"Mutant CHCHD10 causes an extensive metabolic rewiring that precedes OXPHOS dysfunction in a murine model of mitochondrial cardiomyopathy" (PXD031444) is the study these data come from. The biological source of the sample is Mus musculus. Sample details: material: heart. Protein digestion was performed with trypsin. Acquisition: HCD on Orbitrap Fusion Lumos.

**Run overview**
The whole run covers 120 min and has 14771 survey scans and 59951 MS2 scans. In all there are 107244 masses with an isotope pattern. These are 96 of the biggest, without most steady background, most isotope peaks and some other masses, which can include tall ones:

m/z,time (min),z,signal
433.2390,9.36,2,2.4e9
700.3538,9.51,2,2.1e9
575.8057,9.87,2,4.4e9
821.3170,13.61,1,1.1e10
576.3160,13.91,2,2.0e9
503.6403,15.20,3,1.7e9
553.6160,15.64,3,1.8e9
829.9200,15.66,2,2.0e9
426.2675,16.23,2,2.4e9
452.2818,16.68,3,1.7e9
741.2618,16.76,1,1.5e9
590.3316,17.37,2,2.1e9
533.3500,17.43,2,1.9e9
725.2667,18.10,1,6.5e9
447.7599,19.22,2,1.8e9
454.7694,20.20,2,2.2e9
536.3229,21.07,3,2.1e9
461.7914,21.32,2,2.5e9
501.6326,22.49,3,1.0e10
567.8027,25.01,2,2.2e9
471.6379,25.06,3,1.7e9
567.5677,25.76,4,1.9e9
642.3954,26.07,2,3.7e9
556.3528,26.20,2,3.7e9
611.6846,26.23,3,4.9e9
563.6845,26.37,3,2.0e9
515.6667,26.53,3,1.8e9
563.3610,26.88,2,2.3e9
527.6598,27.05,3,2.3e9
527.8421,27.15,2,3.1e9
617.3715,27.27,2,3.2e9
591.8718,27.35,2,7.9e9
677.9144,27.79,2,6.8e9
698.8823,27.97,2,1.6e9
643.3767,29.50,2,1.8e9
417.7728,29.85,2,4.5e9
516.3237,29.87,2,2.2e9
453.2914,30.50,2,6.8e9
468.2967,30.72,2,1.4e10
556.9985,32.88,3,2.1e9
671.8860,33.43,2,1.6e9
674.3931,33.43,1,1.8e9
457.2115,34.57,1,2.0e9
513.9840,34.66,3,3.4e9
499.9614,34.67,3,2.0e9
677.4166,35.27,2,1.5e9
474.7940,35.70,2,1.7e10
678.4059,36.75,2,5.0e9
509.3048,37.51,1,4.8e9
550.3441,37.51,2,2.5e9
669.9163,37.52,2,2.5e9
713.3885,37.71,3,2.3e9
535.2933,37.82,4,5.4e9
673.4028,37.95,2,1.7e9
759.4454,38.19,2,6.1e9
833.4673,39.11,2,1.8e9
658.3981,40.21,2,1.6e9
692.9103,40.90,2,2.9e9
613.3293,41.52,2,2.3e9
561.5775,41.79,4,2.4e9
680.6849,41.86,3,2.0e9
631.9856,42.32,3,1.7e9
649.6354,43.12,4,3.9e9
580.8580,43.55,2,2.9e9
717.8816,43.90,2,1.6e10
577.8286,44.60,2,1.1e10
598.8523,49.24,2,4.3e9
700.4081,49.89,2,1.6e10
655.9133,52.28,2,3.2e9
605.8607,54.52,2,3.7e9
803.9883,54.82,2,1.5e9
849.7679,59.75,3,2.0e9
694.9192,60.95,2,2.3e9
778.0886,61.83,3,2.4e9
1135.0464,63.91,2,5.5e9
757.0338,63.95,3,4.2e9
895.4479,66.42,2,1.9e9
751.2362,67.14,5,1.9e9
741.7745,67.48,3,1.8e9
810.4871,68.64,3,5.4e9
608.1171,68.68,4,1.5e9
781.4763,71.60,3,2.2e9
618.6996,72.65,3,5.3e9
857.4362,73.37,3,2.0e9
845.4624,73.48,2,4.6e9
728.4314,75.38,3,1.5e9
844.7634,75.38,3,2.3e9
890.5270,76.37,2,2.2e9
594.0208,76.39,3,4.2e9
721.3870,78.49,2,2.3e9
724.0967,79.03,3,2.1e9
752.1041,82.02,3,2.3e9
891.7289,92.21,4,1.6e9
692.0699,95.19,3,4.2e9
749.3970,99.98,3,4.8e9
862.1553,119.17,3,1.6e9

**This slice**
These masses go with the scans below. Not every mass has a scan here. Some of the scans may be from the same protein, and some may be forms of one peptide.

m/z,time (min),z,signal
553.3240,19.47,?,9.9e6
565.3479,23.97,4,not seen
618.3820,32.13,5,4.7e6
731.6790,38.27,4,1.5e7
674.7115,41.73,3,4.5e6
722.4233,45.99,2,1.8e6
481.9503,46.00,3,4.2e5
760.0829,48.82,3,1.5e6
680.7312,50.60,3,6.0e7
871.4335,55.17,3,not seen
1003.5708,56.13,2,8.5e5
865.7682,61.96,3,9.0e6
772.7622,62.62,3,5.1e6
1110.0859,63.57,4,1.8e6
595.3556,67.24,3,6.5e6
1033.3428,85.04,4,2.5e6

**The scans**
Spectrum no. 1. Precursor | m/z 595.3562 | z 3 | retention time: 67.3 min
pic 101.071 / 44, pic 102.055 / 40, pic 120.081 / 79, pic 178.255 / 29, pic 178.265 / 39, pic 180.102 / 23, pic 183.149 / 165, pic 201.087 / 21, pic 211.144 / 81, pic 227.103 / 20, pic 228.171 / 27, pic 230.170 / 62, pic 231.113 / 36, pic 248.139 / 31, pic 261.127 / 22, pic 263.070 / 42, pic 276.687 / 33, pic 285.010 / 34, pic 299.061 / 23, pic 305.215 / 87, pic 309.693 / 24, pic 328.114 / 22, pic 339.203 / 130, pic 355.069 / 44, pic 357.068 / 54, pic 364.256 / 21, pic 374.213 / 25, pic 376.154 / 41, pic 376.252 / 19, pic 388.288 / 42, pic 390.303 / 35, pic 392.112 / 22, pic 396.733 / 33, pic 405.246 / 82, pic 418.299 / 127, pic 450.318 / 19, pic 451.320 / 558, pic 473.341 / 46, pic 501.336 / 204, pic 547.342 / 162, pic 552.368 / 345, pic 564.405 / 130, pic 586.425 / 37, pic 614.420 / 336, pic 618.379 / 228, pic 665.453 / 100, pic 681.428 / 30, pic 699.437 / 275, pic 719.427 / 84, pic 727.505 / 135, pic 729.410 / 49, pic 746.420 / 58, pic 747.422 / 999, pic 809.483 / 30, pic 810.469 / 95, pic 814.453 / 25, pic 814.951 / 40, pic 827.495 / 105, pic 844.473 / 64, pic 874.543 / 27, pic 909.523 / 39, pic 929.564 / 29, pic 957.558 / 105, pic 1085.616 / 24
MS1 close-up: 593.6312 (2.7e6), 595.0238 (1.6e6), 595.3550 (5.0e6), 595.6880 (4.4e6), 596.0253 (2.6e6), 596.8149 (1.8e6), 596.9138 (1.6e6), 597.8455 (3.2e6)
Fragment assignments: y1+ +K[+304.2071] = 451.320, y2+ +T = 552.368, y2++ = 276.687, y3+ +F = 699.437, y4+ +Q = 827.495, b1+ +[+304.2071]-I = 418.299, b2+ +E = 547.342, b3+ +A = 618.379, b4+ +E = 747.422, b5+ +P = 844.473, b6+ +I = 957.558, b7+ +Q = 1085.616, y3-H2O+ = 681.428, y4-H2O+ = 809.483, y4-NH3+ = 810.469, y4-H2O++ = 405.246, b4-H2O+ = 729.410, a1+ = 390.303, a4+ = 719.427, a6+ = 929.564, internal PI-CO = 183.149, internal EA = 201.087, internal PI = 211.144, internal EP = 227.103, internal PIQ = 339.203, Imm-Q = 101.071, Imm-E = 102.055, Imm-F = 120.081, tag ion = 305.215
Peptide call: [+304.2071]-IEAEPIQFTK[+304.2071]
Confidence: 99%

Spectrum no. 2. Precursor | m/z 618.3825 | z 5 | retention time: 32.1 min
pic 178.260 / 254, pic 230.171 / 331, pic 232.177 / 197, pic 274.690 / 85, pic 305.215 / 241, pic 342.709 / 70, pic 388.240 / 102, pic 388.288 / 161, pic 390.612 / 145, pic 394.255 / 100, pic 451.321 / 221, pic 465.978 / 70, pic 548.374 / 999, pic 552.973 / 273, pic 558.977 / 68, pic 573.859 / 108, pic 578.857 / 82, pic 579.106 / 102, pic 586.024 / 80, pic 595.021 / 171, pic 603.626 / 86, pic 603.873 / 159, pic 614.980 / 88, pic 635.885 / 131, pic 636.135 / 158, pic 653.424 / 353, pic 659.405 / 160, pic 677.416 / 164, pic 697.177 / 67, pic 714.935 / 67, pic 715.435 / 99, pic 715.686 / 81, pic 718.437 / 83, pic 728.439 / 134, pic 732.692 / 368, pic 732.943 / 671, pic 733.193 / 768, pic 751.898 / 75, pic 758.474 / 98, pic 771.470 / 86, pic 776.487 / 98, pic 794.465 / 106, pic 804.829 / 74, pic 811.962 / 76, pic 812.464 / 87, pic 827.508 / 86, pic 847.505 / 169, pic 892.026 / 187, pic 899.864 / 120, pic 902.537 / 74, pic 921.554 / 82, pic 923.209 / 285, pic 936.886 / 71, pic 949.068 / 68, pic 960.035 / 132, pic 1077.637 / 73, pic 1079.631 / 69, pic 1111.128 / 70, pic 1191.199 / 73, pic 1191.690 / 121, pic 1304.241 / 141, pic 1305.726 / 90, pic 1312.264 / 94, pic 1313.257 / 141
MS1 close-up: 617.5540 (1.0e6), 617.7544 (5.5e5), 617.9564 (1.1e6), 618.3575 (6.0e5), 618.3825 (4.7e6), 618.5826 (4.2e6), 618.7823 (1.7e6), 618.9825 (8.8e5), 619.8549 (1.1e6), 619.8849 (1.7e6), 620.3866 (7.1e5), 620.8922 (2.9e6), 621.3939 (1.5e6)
Fragment assignments: y1+ +K[+304.2071] = 451.321, y2+ +P = 548.374, y2++ = 274.690, y3+ +E = 677.416, y4+ +V = 776.487, y6++ +PK[+304.2071] = 653.424, y11++ = 960.035, b2+++ +[+304.2071]-K[+304.2071]K[+304.2071] = 390.612, b4+++ +PE = 465.978, b6++ +EE = 827.508, b7++ +E = 892.026, b7+++ = 595.021, b9+++ +PK[+304.2071] = 771.470, b11+++ +VE = 847.505, y3-H2O+ = 659.405, y4-H2O+ = 758.474, precursor-NH3^5 = 614.980, tag ion = 305.215
Peptide call: [+304.2071]-K[+304.2071]K[+304.2071]PEEEEPK[+304.2071]VEPK[+304.2071]
Confidence: 99%

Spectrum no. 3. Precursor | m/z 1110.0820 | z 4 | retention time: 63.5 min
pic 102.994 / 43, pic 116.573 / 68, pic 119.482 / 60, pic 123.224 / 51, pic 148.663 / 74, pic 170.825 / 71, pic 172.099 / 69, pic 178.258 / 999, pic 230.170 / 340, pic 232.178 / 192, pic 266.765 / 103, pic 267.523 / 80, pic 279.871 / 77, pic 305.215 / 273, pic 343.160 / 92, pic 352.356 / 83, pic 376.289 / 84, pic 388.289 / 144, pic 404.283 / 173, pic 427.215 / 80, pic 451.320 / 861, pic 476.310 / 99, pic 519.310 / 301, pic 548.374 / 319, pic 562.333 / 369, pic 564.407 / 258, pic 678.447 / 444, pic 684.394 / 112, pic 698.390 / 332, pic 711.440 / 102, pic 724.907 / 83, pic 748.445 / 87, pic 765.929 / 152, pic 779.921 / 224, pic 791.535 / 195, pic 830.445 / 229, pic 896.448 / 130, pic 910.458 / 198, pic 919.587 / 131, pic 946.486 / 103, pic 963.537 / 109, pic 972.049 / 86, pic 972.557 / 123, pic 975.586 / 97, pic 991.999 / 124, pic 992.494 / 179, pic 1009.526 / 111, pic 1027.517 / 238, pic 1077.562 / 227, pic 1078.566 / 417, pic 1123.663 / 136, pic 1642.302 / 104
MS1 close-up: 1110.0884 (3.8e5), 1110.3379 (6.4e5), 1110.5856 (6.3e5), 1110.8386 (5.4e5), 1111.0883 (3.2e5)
Fragment assignments: y1+ +K[+304.2071] = 451.320, y2+ +I = 564.407, y3+ +N = 678.447, y4+ +L = 791.535, y5+ +Q = 919.587, y12++ = 972.049, b1+ +[+304.2071]-V = 404.283, b2+ +D = 519.310, b3++ +K[+304.2071] = 476.310, b5+ +GD = 1123.663, b5++ = 562.333, b8++ +SGQ = 698.390, b9++ +Y = 779.921, b10++ +T = 830.445, b11++ +C[+57.0215] = 910.458, b12++ +Y = 991.999, b13++ +A = 1027.517, y12-NH3++ = 963.537, a1+ = 376.289, internal VNE = 343.160, tag ion = 305.215, y12++ isotope = 972.557, b12++ isotope = 992.494
Peptide call: [+304.2071]-VDK[+304.2071]GDSGQYTC[+57.0215]YAVNEVGK[+304.2071]DSC[+57.0215]TAQLNIK[+304.2071]
Confidence: 99%

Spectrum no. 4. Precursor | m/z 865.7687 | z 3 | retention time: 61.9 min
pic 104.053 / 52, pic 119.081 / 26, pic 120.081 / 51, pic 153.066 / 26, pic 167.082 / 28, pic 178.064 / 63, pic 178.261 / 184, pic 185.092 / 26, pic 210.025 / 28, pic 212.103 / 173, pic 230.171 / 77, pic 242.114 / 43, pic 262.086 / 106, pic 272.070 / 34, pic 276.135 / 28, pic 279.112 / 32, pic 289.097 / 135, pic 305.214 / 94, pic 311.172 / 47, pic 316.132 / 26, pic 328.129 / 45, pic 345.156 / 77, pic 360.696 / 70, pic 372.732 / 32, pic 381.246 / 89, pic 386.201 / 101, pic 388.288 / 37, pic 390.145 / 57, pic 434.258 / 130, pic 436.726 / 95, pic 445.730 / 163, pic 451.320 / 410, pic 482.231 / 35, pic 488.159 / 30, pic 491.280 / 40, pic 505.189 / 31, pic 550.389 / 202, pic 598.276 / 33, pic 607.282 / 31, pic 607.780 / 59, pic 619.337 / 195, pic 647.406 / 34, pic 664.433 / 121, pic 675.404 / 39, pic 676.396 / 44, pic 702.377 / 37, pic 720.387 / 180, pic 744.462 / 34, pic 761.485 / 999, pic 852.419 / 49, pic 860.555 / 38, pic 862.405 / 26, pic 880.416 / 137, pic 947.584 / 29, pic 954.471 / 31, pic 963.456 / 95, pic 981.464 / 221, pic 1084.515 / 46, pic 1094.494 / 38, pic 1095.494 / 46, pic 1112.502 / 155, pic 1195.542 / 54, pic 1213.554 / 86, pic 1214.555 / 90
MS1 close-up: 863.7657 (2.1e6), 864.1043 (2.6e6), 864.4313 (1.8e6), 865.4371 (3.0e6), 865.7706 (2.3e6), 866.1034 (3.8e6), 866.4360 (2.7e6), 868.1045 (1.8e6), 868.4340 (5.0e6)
Fragment assignments: y1+ +K[+304.2071] = 451.320, y2+ +V = 550.389, y3+ +N = 664.433, y4+ +P = 761.485, y4++ = 381.246, y5+ +V = 860.555, y6+ +S = 947.584, b1+ +[+304.2071]-E = 434.258, b2+ +G = 491.280, b3+ +Q = 619.337, b4+ +T = 720.387, b5+ +C[+57.0215] = 880.416, b6+ +T = 981.464, b7+ +M = 1112.502, b8+ +T = 1213.554, y3-NH3+ = 647.406, y4-NH3+ = 744.462, y4-NH3++ = 372.732, b4-H2O+ = 702.377, b5-H2O+ = 862.405, b6-H2O+ = 963.456, b7-H2O+ = 1094.494, b8-H2O+ = 1195.542, a5+ = 852.419, a7+ = 1084.515, internal PN = 212.103, internal TC[+57.0215] = 262.086, internal QF = 276.135, internal C[+57.0215]Q = 289.097, internal VPN = 311.172, internal QTC[+57.0215] = 390.145, Imm-M = 104.053, Imm-F = 120.081, tag ion = 305.214, b7-H2O+ isotope = 1095.494, b8+ isotope = 1214.555
Peptide call: [+304.2071]-EGQTC[+57.0215]TMTC[+57.0215]QFSVPNVK[+304.2071]
Confidence: 99%

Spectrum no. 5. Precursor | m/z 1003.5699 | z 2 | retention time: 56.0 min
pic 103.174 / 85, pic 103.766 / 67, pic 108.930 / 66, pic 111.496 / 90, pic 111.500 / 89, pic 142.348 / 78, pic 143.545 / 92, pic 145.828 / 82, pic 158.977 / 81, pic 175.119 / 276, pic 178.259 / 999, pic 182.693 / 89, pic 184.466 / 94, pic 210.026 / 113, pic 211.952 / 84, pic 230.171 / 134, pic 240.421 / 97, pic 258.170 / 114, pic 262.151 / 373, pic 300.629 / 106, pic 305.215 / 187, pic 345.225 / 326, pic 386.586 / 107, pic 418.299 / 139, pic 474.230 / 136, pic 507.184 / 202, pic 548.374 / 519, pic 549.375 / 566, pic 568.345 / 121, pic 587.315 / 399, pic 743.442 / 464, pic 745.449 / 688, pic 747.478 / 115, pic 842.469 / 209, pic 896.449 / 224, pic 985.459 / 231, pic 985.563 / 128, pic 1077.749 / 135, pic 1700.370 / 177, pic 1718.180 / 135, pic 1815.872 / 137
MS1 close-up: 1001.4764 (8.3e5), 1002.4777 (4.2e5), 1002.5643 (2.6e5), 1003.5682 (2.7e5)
Fragment assignments: y1+ +R = 175.119, y2+ +S = 262.151, y4+ +PD = 474.230, y5+ +I = 587.315, y8+ +PPD = 896.449, b1+ +[+304.2071]-L = 418.299, tag ion = 305.215
Peptide call: [+304.2071]-LEMK[+304.2071]PPDIPDSR
Confidence: 99%

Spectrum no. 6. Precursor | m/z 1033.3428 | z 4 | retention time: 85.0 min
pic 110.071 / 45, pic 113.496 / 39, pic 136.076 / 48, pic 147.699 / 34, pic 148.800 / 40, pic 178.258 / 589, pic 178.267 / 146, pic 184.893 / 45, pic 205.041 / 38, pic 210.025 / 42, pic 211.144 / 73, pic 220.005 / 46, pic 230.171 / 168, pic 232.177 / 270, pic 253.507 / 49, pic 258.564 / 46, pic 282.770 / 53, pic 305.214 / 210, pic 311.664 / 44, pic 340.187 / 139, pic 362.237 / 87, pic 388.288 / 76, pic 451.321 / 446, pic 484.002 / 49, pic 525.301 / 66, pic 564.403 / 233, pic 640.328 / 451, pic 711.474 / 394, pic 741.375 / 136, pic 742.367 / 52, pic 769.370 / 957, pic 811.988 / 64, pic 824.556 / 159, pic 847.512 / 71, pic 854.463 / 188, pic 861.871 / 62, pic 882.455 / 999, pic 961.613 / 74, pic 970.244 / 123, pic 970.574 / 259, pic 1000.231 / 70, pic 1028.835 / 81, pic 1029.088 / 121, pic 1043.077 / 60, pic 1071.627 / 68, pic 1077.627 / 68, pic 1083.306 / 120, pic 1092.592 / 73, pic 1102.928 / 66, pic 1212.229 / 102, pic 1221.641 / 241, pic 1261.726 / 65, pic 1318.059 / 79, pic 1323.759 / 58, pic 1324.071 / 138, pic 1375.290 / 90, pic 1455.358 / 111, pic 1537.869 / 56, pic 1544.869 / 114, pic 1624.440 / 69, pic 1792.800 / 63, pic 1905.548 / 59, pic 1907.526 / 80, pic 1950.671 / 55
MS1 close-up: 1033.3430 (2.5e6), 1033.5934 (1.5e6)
Fragment assignments: y1+ +K[+304.2071] = 451.321, y2+ +L = 564.403, y3+ +F = 711.474, y4+ +L = 824.556, y5+ +H = 961.613, y8+ +EGN = 1261.726, y9++ +K[+304.2071] = 847.512, y17+++ = 970.244, y20++ +PLE = 1624.440, y20+++ = 1083.306, b1+ +[+304.2071]-G = 362.237, b2+ +Y = 525.301, b3+ +D = 640.328, b4+ +E = 769.370, b5+ +I = 882.455, b7+ +PL = 1092.592, b8+ +E = 1221.641, a4+ = 741.375, a5+ = 854.463, precursor-NH3++++ = 1028.835, internal IP = 211.144, internal EIP = 340.187, Imm-H = 110.071, Imm-Y = 136.076, tag ion = 305.214, y17+++ isotope = 970.574, precursor-NH3++++ isotope = 1029.088
Peptide call: [+304.2071]-GYDEIPLEPNDK[+304.2071]TEILK[+304.2071]EGNHLFLK[+304.2071] picked at isotope +1
Confidence: 95%
Could also be: [+304.2071]-GYDEIPLEPN[+0.9840]DK[+304.2071]TEILK[+304.2071]EGNHLFLK[+304.2071], 5%
A deamidated peptide is hard to tell from a heavier isotope of the unmodified one.

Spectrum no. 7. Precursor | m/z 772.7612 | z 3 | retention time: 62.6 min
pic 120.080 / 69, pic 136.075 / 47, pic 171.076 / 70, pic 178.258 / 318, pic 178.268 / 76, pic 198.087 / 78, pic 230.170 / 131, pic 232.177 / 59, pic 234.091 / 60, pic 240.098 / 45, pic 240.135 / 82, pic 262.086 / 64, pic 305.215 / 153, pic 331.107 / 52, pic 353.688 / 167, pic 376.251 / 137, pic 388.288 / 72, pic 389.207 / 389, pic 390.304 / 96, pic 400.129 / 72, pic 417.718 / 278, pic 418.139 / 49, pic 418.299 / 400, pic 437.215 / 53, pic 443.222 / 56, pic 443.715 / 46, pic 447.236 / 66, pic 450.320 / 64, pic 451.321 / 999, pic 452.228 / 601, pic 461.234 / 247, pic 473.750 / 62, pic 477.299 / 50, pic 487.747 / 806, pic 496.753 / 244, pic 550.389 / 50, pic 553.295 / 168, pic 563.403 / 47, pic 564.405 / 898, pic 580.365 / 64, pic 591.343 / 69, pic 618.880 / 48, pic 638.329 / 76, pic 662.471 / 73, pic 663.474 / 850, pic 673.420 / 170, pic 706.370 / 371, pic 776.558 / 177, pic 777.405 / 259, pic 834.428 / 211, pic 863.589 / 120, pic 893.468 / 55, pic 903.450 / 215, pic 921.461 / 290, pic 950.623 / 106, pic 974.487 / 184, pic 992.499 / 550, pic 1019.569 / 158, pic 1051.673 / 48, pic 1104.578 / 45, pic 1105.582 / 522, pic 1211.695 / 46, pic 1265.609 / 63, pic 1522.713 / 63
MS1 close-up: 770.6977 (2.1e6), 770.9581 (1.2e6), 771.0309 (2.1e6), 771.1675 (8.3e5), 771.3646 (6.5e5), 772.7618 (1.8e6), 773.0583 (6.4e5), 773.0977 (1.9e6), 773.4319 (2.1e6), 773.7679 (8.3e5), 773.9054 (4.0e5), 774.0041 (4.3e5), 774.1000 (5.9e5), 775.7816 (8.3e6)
Fragment assignments: y1+ +K[+304.2071] = 451.321, y2+ +I = 564.405, y3+ +V = 663.474, y4+ +I = 776.558, y5+ +S = 863.589, y6+ +S = 950.623, y7+ +T = 1051.673, y8+ +C[+57.0215] = 1211.695, b1+ +[+304.2071]-A = 376.251, b2+ +T = 477.299, b3+ +N = 591.343, b4+ +D = 706.370, b5+ +A = 777.405, b6+ +G = 834.428, b7+ +S = 921.461, b8+ +A = 992.499, b9+ +L = 1105.582, b10+ +C[+57.0215] = 1265.609, b7-H2O+ = 903.450, b8-H2O+ = 974.487, b13-H2O+ = 1522.713, a7+ = 893.468, internal C[+57.0215]T-CO = 234.091, internal C[+57.0215]T = 262.086, tag ion = 305.215
Peptide call: [+304.2071]-ATNDAGSALC[+57.0215]TSSIVIK[+304.2071]
Confidence: 99%

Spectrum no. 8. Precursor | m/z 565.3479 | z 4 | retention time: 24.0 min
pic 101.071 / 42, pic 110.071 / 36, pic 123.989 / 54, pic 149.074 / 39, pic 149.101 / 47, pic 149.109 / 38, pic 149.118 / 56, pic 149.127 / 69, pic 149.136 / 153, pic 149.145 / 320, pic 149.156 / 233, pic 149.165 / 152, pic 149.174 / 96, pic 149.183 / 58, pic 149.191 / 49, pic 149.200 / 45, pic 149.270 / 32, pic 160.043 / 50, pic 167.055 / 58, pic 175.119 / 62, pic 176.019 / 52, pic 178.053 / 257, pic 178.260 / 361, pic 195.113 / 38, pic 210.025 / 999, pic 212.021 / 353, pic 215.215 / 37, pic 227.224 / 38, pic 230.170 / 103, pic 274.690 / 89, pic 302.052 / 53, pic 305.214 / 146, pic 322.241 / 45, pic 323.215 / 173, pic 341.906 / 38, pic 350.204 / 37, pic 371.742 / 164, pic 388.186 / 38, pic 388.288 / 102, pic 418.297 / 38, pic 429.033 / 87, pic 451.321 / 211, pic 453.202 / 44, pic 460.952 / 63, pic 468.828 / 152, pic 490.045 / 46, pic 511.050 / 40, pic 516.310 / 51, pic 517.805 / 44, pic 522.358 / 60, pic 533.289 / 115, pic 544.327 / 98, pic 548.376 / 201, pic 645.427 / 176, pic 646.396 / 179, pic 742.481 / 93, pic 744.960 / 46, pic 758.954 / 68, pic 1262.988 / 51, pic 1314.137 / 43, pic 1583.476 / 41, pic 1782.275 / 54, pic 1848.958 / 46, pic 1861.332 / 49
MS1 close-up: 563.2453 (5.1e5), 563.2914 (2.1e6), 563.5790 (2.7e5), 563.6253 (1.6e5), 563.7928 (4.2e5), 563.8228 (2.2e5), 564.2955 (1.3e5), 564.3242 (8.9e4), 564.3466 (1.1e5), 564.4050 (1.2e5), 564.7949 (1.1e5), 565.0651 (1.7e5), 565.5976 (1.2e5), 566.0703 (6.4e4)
Fragment assignments: y1+ +K[+304.2071] = 451.321, y2+ +P = 548.376, y2++ = 274.690, y3+ +P = 645.427, y3++ = 323.215, y4+ +P = 742.481, y4++ = 371.742, b3++ +AK[+304.2071]K[+304.2071] = 468.828, b6++ +PEE = 646.396, b8++ +PQ = 758.954, internal PEEP = 453.202, Imm-Q = 101.071, tag ion = 305.214
Peptide call: AK[+304.2071]K[+304.2071]PEEPQPPPK[+304.2071]
Confidence: 99%

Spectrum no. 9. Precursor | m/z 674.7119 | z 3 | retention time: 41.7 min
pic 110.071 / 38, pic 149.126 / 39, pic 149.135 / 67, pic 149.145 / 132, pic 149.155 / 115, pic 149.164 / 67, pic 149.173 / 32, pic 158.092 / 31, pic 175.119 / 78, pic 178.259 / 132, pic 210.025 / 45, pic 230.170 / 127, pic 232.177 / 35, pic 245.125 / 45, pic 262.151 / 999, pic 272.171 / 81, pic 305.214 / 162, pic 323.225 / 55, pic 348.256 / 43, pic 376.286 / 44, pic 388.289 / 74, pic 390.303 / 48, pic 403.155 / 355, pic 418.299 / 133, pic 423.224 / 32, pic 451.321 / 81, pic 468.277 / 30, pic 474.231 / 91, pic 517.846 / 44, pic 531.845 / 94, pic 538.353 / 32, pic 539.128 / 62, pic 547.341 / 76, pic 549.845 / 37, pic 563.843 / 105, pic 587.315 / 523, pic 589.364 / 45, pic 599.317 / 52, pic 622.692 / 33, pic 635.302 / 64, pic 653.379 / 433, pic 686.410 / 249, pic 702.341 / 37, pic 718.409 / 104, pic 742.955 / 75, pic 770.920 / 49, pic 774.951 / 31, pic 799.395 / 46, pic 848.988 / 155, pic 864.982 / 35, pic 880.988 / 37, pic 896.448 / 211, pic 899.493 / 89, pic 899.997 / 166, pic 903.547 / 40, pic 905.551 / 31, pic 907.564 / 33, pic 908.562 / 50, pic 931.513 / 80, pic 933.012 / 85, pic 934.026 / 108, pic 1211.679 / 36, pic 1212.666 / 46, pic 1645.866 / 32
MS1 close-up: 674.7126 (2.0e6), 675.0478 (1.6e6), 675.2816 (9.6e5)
Compared with scan 5, the neutral mass is about 15.99 Da heavier. Shared peaks include scan 5's b1+, y1+, y2+, y4+, y5+ and y8+.
Fragment assignments: y1+ +R = 175.119, y2+ +S = 262.151, y4+ +PD = 474.231, y5+ +I = 587.315, y6+ +D = 702.341, y7+ +P = 799.395, y8+ +P = 896.448, b1+ +[+304.2071]-L = 418.299, b2+ +E = 547.341, b4++ +M[+15.9949]K[+304.2071] = 563.843, b7++ +PPD = 718.409, b8++ +I = 774.951, b10++ +PD = 880.988, y1-NH3+ = 158.092, y2-NH3+ = 245.125, a1+ = 390.303, precursor-CH4SO+++ = 653.379, internal PPDI = 423.224, internal PPDIPD = 635.302, tag ion = 305.214
Peptide call: [+304.2071]-LEM[+15.9949]K[+304.2071]PPDIPDSR
Confidence: 99%

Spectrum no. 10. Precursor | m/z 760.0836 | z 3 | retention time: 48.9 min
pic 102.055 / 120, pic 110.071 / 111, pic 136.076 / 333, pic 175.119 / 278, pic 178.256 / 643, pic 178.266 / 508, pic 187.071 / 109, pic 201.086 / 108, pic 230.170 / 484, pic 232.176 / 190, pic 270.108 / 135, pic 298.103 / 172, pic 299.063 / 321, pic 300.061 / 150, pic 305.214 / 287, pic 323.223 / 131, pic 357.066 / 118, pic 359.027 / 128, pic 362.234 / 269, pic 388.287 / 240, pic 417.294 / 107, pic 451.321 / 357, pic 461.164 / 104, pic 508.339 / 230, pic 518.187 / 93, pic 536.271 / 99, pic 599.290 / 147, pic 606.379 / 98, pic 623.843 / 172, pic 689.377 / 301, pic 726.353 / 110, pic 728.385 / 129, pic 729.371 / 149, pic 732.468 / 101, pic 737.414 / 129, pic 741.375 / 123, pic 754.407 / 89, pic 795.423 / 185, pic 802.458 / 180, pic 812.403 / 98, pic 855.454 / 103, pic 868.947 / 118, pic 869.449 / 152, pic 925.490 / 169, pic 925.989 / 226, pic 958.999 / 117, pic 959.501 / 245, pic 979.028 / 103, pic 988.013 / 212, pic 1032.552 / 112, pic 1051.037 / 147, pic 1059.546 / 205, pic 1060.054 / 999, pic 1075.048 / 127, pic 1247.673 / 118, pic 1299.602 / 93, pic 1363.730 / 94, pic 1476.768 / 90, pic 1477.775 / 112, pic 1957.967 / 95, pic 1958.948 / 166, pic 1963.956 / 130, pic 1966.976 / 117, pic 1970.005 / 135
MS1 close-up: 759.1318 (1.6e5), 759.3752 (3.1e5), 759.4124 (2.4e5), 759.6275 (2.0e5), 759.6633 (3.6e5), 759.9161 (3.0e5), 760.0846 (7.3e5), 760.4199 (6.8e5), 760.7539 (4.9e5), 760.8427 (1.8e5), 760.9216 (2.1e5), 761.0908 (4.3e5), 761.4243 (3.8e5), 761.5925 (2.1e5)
Fragment assignments: y1+ +R = 175.119, y4+ +YNF = 599.290, y7++ +SQK[+304.2071] = 623.843, y9+ +TE = 1476.768, y10++ +L = 795.423, y13++ +PTE = 958.999, b1+ +[+304.2071]-G = 362.234, b4+ +PTE = 689.377, b5+ +L = 802.458, b7+ +TE = 1032.552, b12++ = 979.028, precursor-NH3+++ = 754.407, Imm-E = 102.055, Imm-Y = 136.076, tag ion = 305.214, y13++ isotope = 959.501, y9+ isotope = 1477.775
Peptide call: [+304.2071]-GPTELTESQK[+304.2071]YNFR
Confidence: 99%

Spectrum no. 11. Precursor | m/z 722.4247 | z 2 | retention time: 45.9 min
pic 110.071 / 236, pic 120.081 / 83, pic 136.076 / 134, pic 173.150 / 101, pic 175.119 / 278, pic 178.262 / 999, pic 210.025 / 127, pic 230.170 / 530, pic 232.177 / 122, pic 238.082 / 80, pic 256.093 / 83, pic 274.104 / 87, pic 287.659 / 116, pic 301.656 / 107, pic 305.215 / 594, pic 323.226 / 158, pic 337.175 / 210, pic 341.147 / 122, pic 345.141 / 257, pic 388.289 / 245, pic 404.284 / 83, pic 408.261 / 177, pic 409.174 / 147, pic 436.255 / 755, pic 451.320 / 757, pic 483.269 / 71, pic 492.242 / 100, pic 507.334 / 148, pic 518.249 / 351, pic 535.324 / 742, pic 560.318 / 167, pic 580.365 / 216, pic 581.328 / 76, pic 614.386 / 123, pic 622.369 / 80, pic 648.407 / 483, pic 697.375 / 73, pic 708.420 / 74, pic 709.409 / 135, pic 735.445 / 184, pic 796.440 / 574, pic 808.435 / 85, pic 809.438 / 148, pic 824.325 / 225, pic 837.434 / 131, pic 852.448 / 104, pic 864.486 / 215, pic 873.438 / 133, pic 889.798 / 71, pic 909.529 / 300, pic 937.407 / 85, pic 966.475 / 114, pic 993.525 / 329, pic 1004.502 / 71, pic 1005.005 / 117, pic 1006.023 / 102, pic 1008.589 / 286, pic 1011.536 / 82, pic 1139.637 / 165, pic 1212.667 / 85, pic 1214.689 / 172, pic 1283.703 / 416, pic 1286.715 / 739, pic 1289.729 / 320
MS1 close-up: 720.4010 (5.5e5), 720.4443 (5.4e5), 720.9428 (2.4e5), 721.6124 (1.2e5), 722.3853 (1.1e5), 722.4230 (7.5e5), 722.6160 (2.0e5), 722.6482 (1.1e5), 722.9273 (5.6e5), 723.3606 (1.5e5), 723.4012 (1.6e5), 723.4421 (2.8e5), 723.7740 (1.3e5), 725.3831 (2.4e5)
Fragment assignments: y1+ +K[+304.2071] = 451.320, y2+ +E = 580.365, y3+ +E = 709.409, y4+ +S = 796.440, y5+ +I = 909.529, y6+ +V = 1008.589, b1+ +[+304.2071]-M = 436.255, b2+ +V = 535.324, b3+ +I = 648.407, b4+ +S = 735.445, b5+ +E = 864.486, b6+ +E = 993.525, a1+ = 408.261, a2+ = 507.334, tag ion = 305.215
Peptide call: [+304.2071]-MVISEEK[+304.2071]
Confidence: 99%

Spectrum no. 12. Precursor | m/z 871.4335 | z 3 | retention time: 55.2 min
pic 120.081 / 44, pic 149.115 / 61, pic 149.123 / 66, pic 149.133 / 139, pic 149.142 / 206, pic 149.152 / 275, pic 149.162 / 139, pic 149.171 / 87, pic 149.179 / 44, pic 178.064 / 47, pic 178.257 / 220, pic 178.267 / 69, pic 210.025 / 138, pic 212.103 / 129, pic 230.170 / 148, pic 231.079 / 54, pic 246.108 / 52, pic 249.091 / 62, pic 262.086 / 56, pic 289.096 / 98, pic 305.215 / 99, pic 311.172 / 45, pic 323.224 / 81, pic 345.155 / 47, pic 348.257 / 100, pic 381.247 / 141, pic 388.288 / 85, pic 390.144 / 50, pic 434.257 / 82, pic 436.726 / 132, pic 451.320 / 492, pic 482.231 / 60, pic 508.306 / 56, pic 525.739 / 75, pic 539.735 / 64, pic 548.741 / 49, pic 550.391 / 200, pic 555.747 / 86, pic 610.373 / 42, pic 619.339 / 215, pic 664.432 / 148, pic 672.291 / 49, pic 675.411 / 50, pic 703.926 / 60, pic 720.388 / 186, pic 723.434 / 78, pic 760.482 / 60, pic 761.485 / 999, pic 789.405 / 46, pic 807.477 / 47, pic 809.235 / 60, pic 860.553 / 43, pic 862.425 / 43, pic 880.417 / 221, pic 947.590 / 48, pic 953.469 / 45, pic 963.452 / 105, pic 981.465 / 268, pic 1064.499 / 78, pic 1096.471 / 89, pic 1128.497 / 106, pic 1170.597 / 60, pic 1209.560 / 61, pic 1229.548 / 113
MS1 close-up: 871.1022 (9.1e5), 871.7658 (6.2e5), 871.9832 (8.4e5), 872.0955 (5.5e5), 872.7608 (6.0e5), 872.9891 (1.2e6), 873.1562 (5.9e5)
Fragment assignments: y1+ +K[+304.2071] = 451.320, y2+ +V = 550.391, y3+ +N = 664.432, y4+ +P = 761.485, y4++ = 381.247, y5+ +V = 860.553, y6+ +S = 947.590, b1+ +[+304.2071]-E = 434.257, b3+ +GQ = 619.339, b4+ +T = 720.388, b5+ +C[+57.0215] = 880.417, b6+ +T = 981.465, b7+ +M[+15.9949] = 1128.497, b8+ +T = 1229.548, b6-H2O+ = 963.452, b7-CH4SO+ = 1064.499, a6+ = 953.469, internal PN = 212.103, internal TM[+15.9949]-H2O = 231.079, internal TM[+15.9949] = 249.091, internal TC[+57.0215] = 262.086, internal C[+57.0215]Q = 289.096, internal VPN = 311.172, internal QTC[+57.0215] = 390.144, Imm-F = 120.081, tag ion = 305.215
Peptide call: [+304.2071]-EGQTC[+57.0215]TM[+15.9949]TC[+57.0215]QFSVPNVK[+304.2071] picked at isotope +1
Confidence: 98%

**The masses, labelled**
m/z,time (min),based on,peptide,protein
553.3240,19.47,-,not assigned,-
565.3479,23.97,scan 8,AK[+304.2071]K[+304.2071]PEEPQPPPK[+304.2071],Ttn
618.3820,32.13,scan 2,[+304.2071]-K[+304.2071]K[+304.2071]PEEEEPK[+304.2071]VEPK[+304.2071],Ttn
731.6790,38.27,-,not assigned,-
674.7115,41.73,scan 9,[+304.2071]-LEM[+15.9949]K[+304.2071]PPDIPDSR,Ttn
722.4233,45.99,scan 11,[+304.2071]-MVISEEK[+304.2071],Ttn
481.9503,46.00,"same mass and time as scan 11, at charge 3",[+304.2071]-MVISEEK[+304.2071],Ttn
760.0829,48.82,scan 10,[+304.2071]-GPTELTESQK[+304.2071]YNFR,Ttn
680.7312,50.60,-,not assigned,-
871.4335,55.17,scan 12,[+304.2071]-EGQTC[+57.0215]TM[+15.9949]TC[+57.0215]QFSVPNVK[+304.2071] picked at isotope +1,Ttn
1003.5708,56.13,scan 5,[+304.2071]-LEMK[+304.2071]PPDIPDSR,Ttn
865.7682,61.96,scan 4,[+304.2071]-EGQTC[+57.0215]TMTC[+57.0215]QFSVPNVK[+304.2071],Ttn
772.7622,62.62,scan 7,[+304.2071]-ATNDAGSALC[+57.0215]TSSIVIK[+304.2071],Ttn
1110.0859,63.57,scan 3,[+304.2071]-VDK[+304.2071]GDSGQYTC[+57.0215]YAVNEVGK[+304.2071]DSC[+57.0215]TAQLNIK[+304.2071],Ttn
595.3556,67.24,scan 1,[+304.2071]-IEAEPIQFTK[+304.2071],Ttn
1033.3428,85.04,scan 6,[+304.2071]-GYDEIPLEPNDK[+304.2071]TEILK[+304.2071]EGNHLFLK[+304.2071] picked at isotope +1,Ttn

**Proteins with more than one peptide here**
- Scans 1, 2, 3, 4, 5, 6, 7, 8, 9, 10, 11 and 12: 10 peptides of Titin (Ttn, A2ASS6). These scans cover residues 9103-9131, 9212-9228, 9646-9662, 9717-9726, 9757-9770, 9818-9829, 10126-10132, 12746-12758, 12763-12774 and 13130-13154 of its 35213 residues.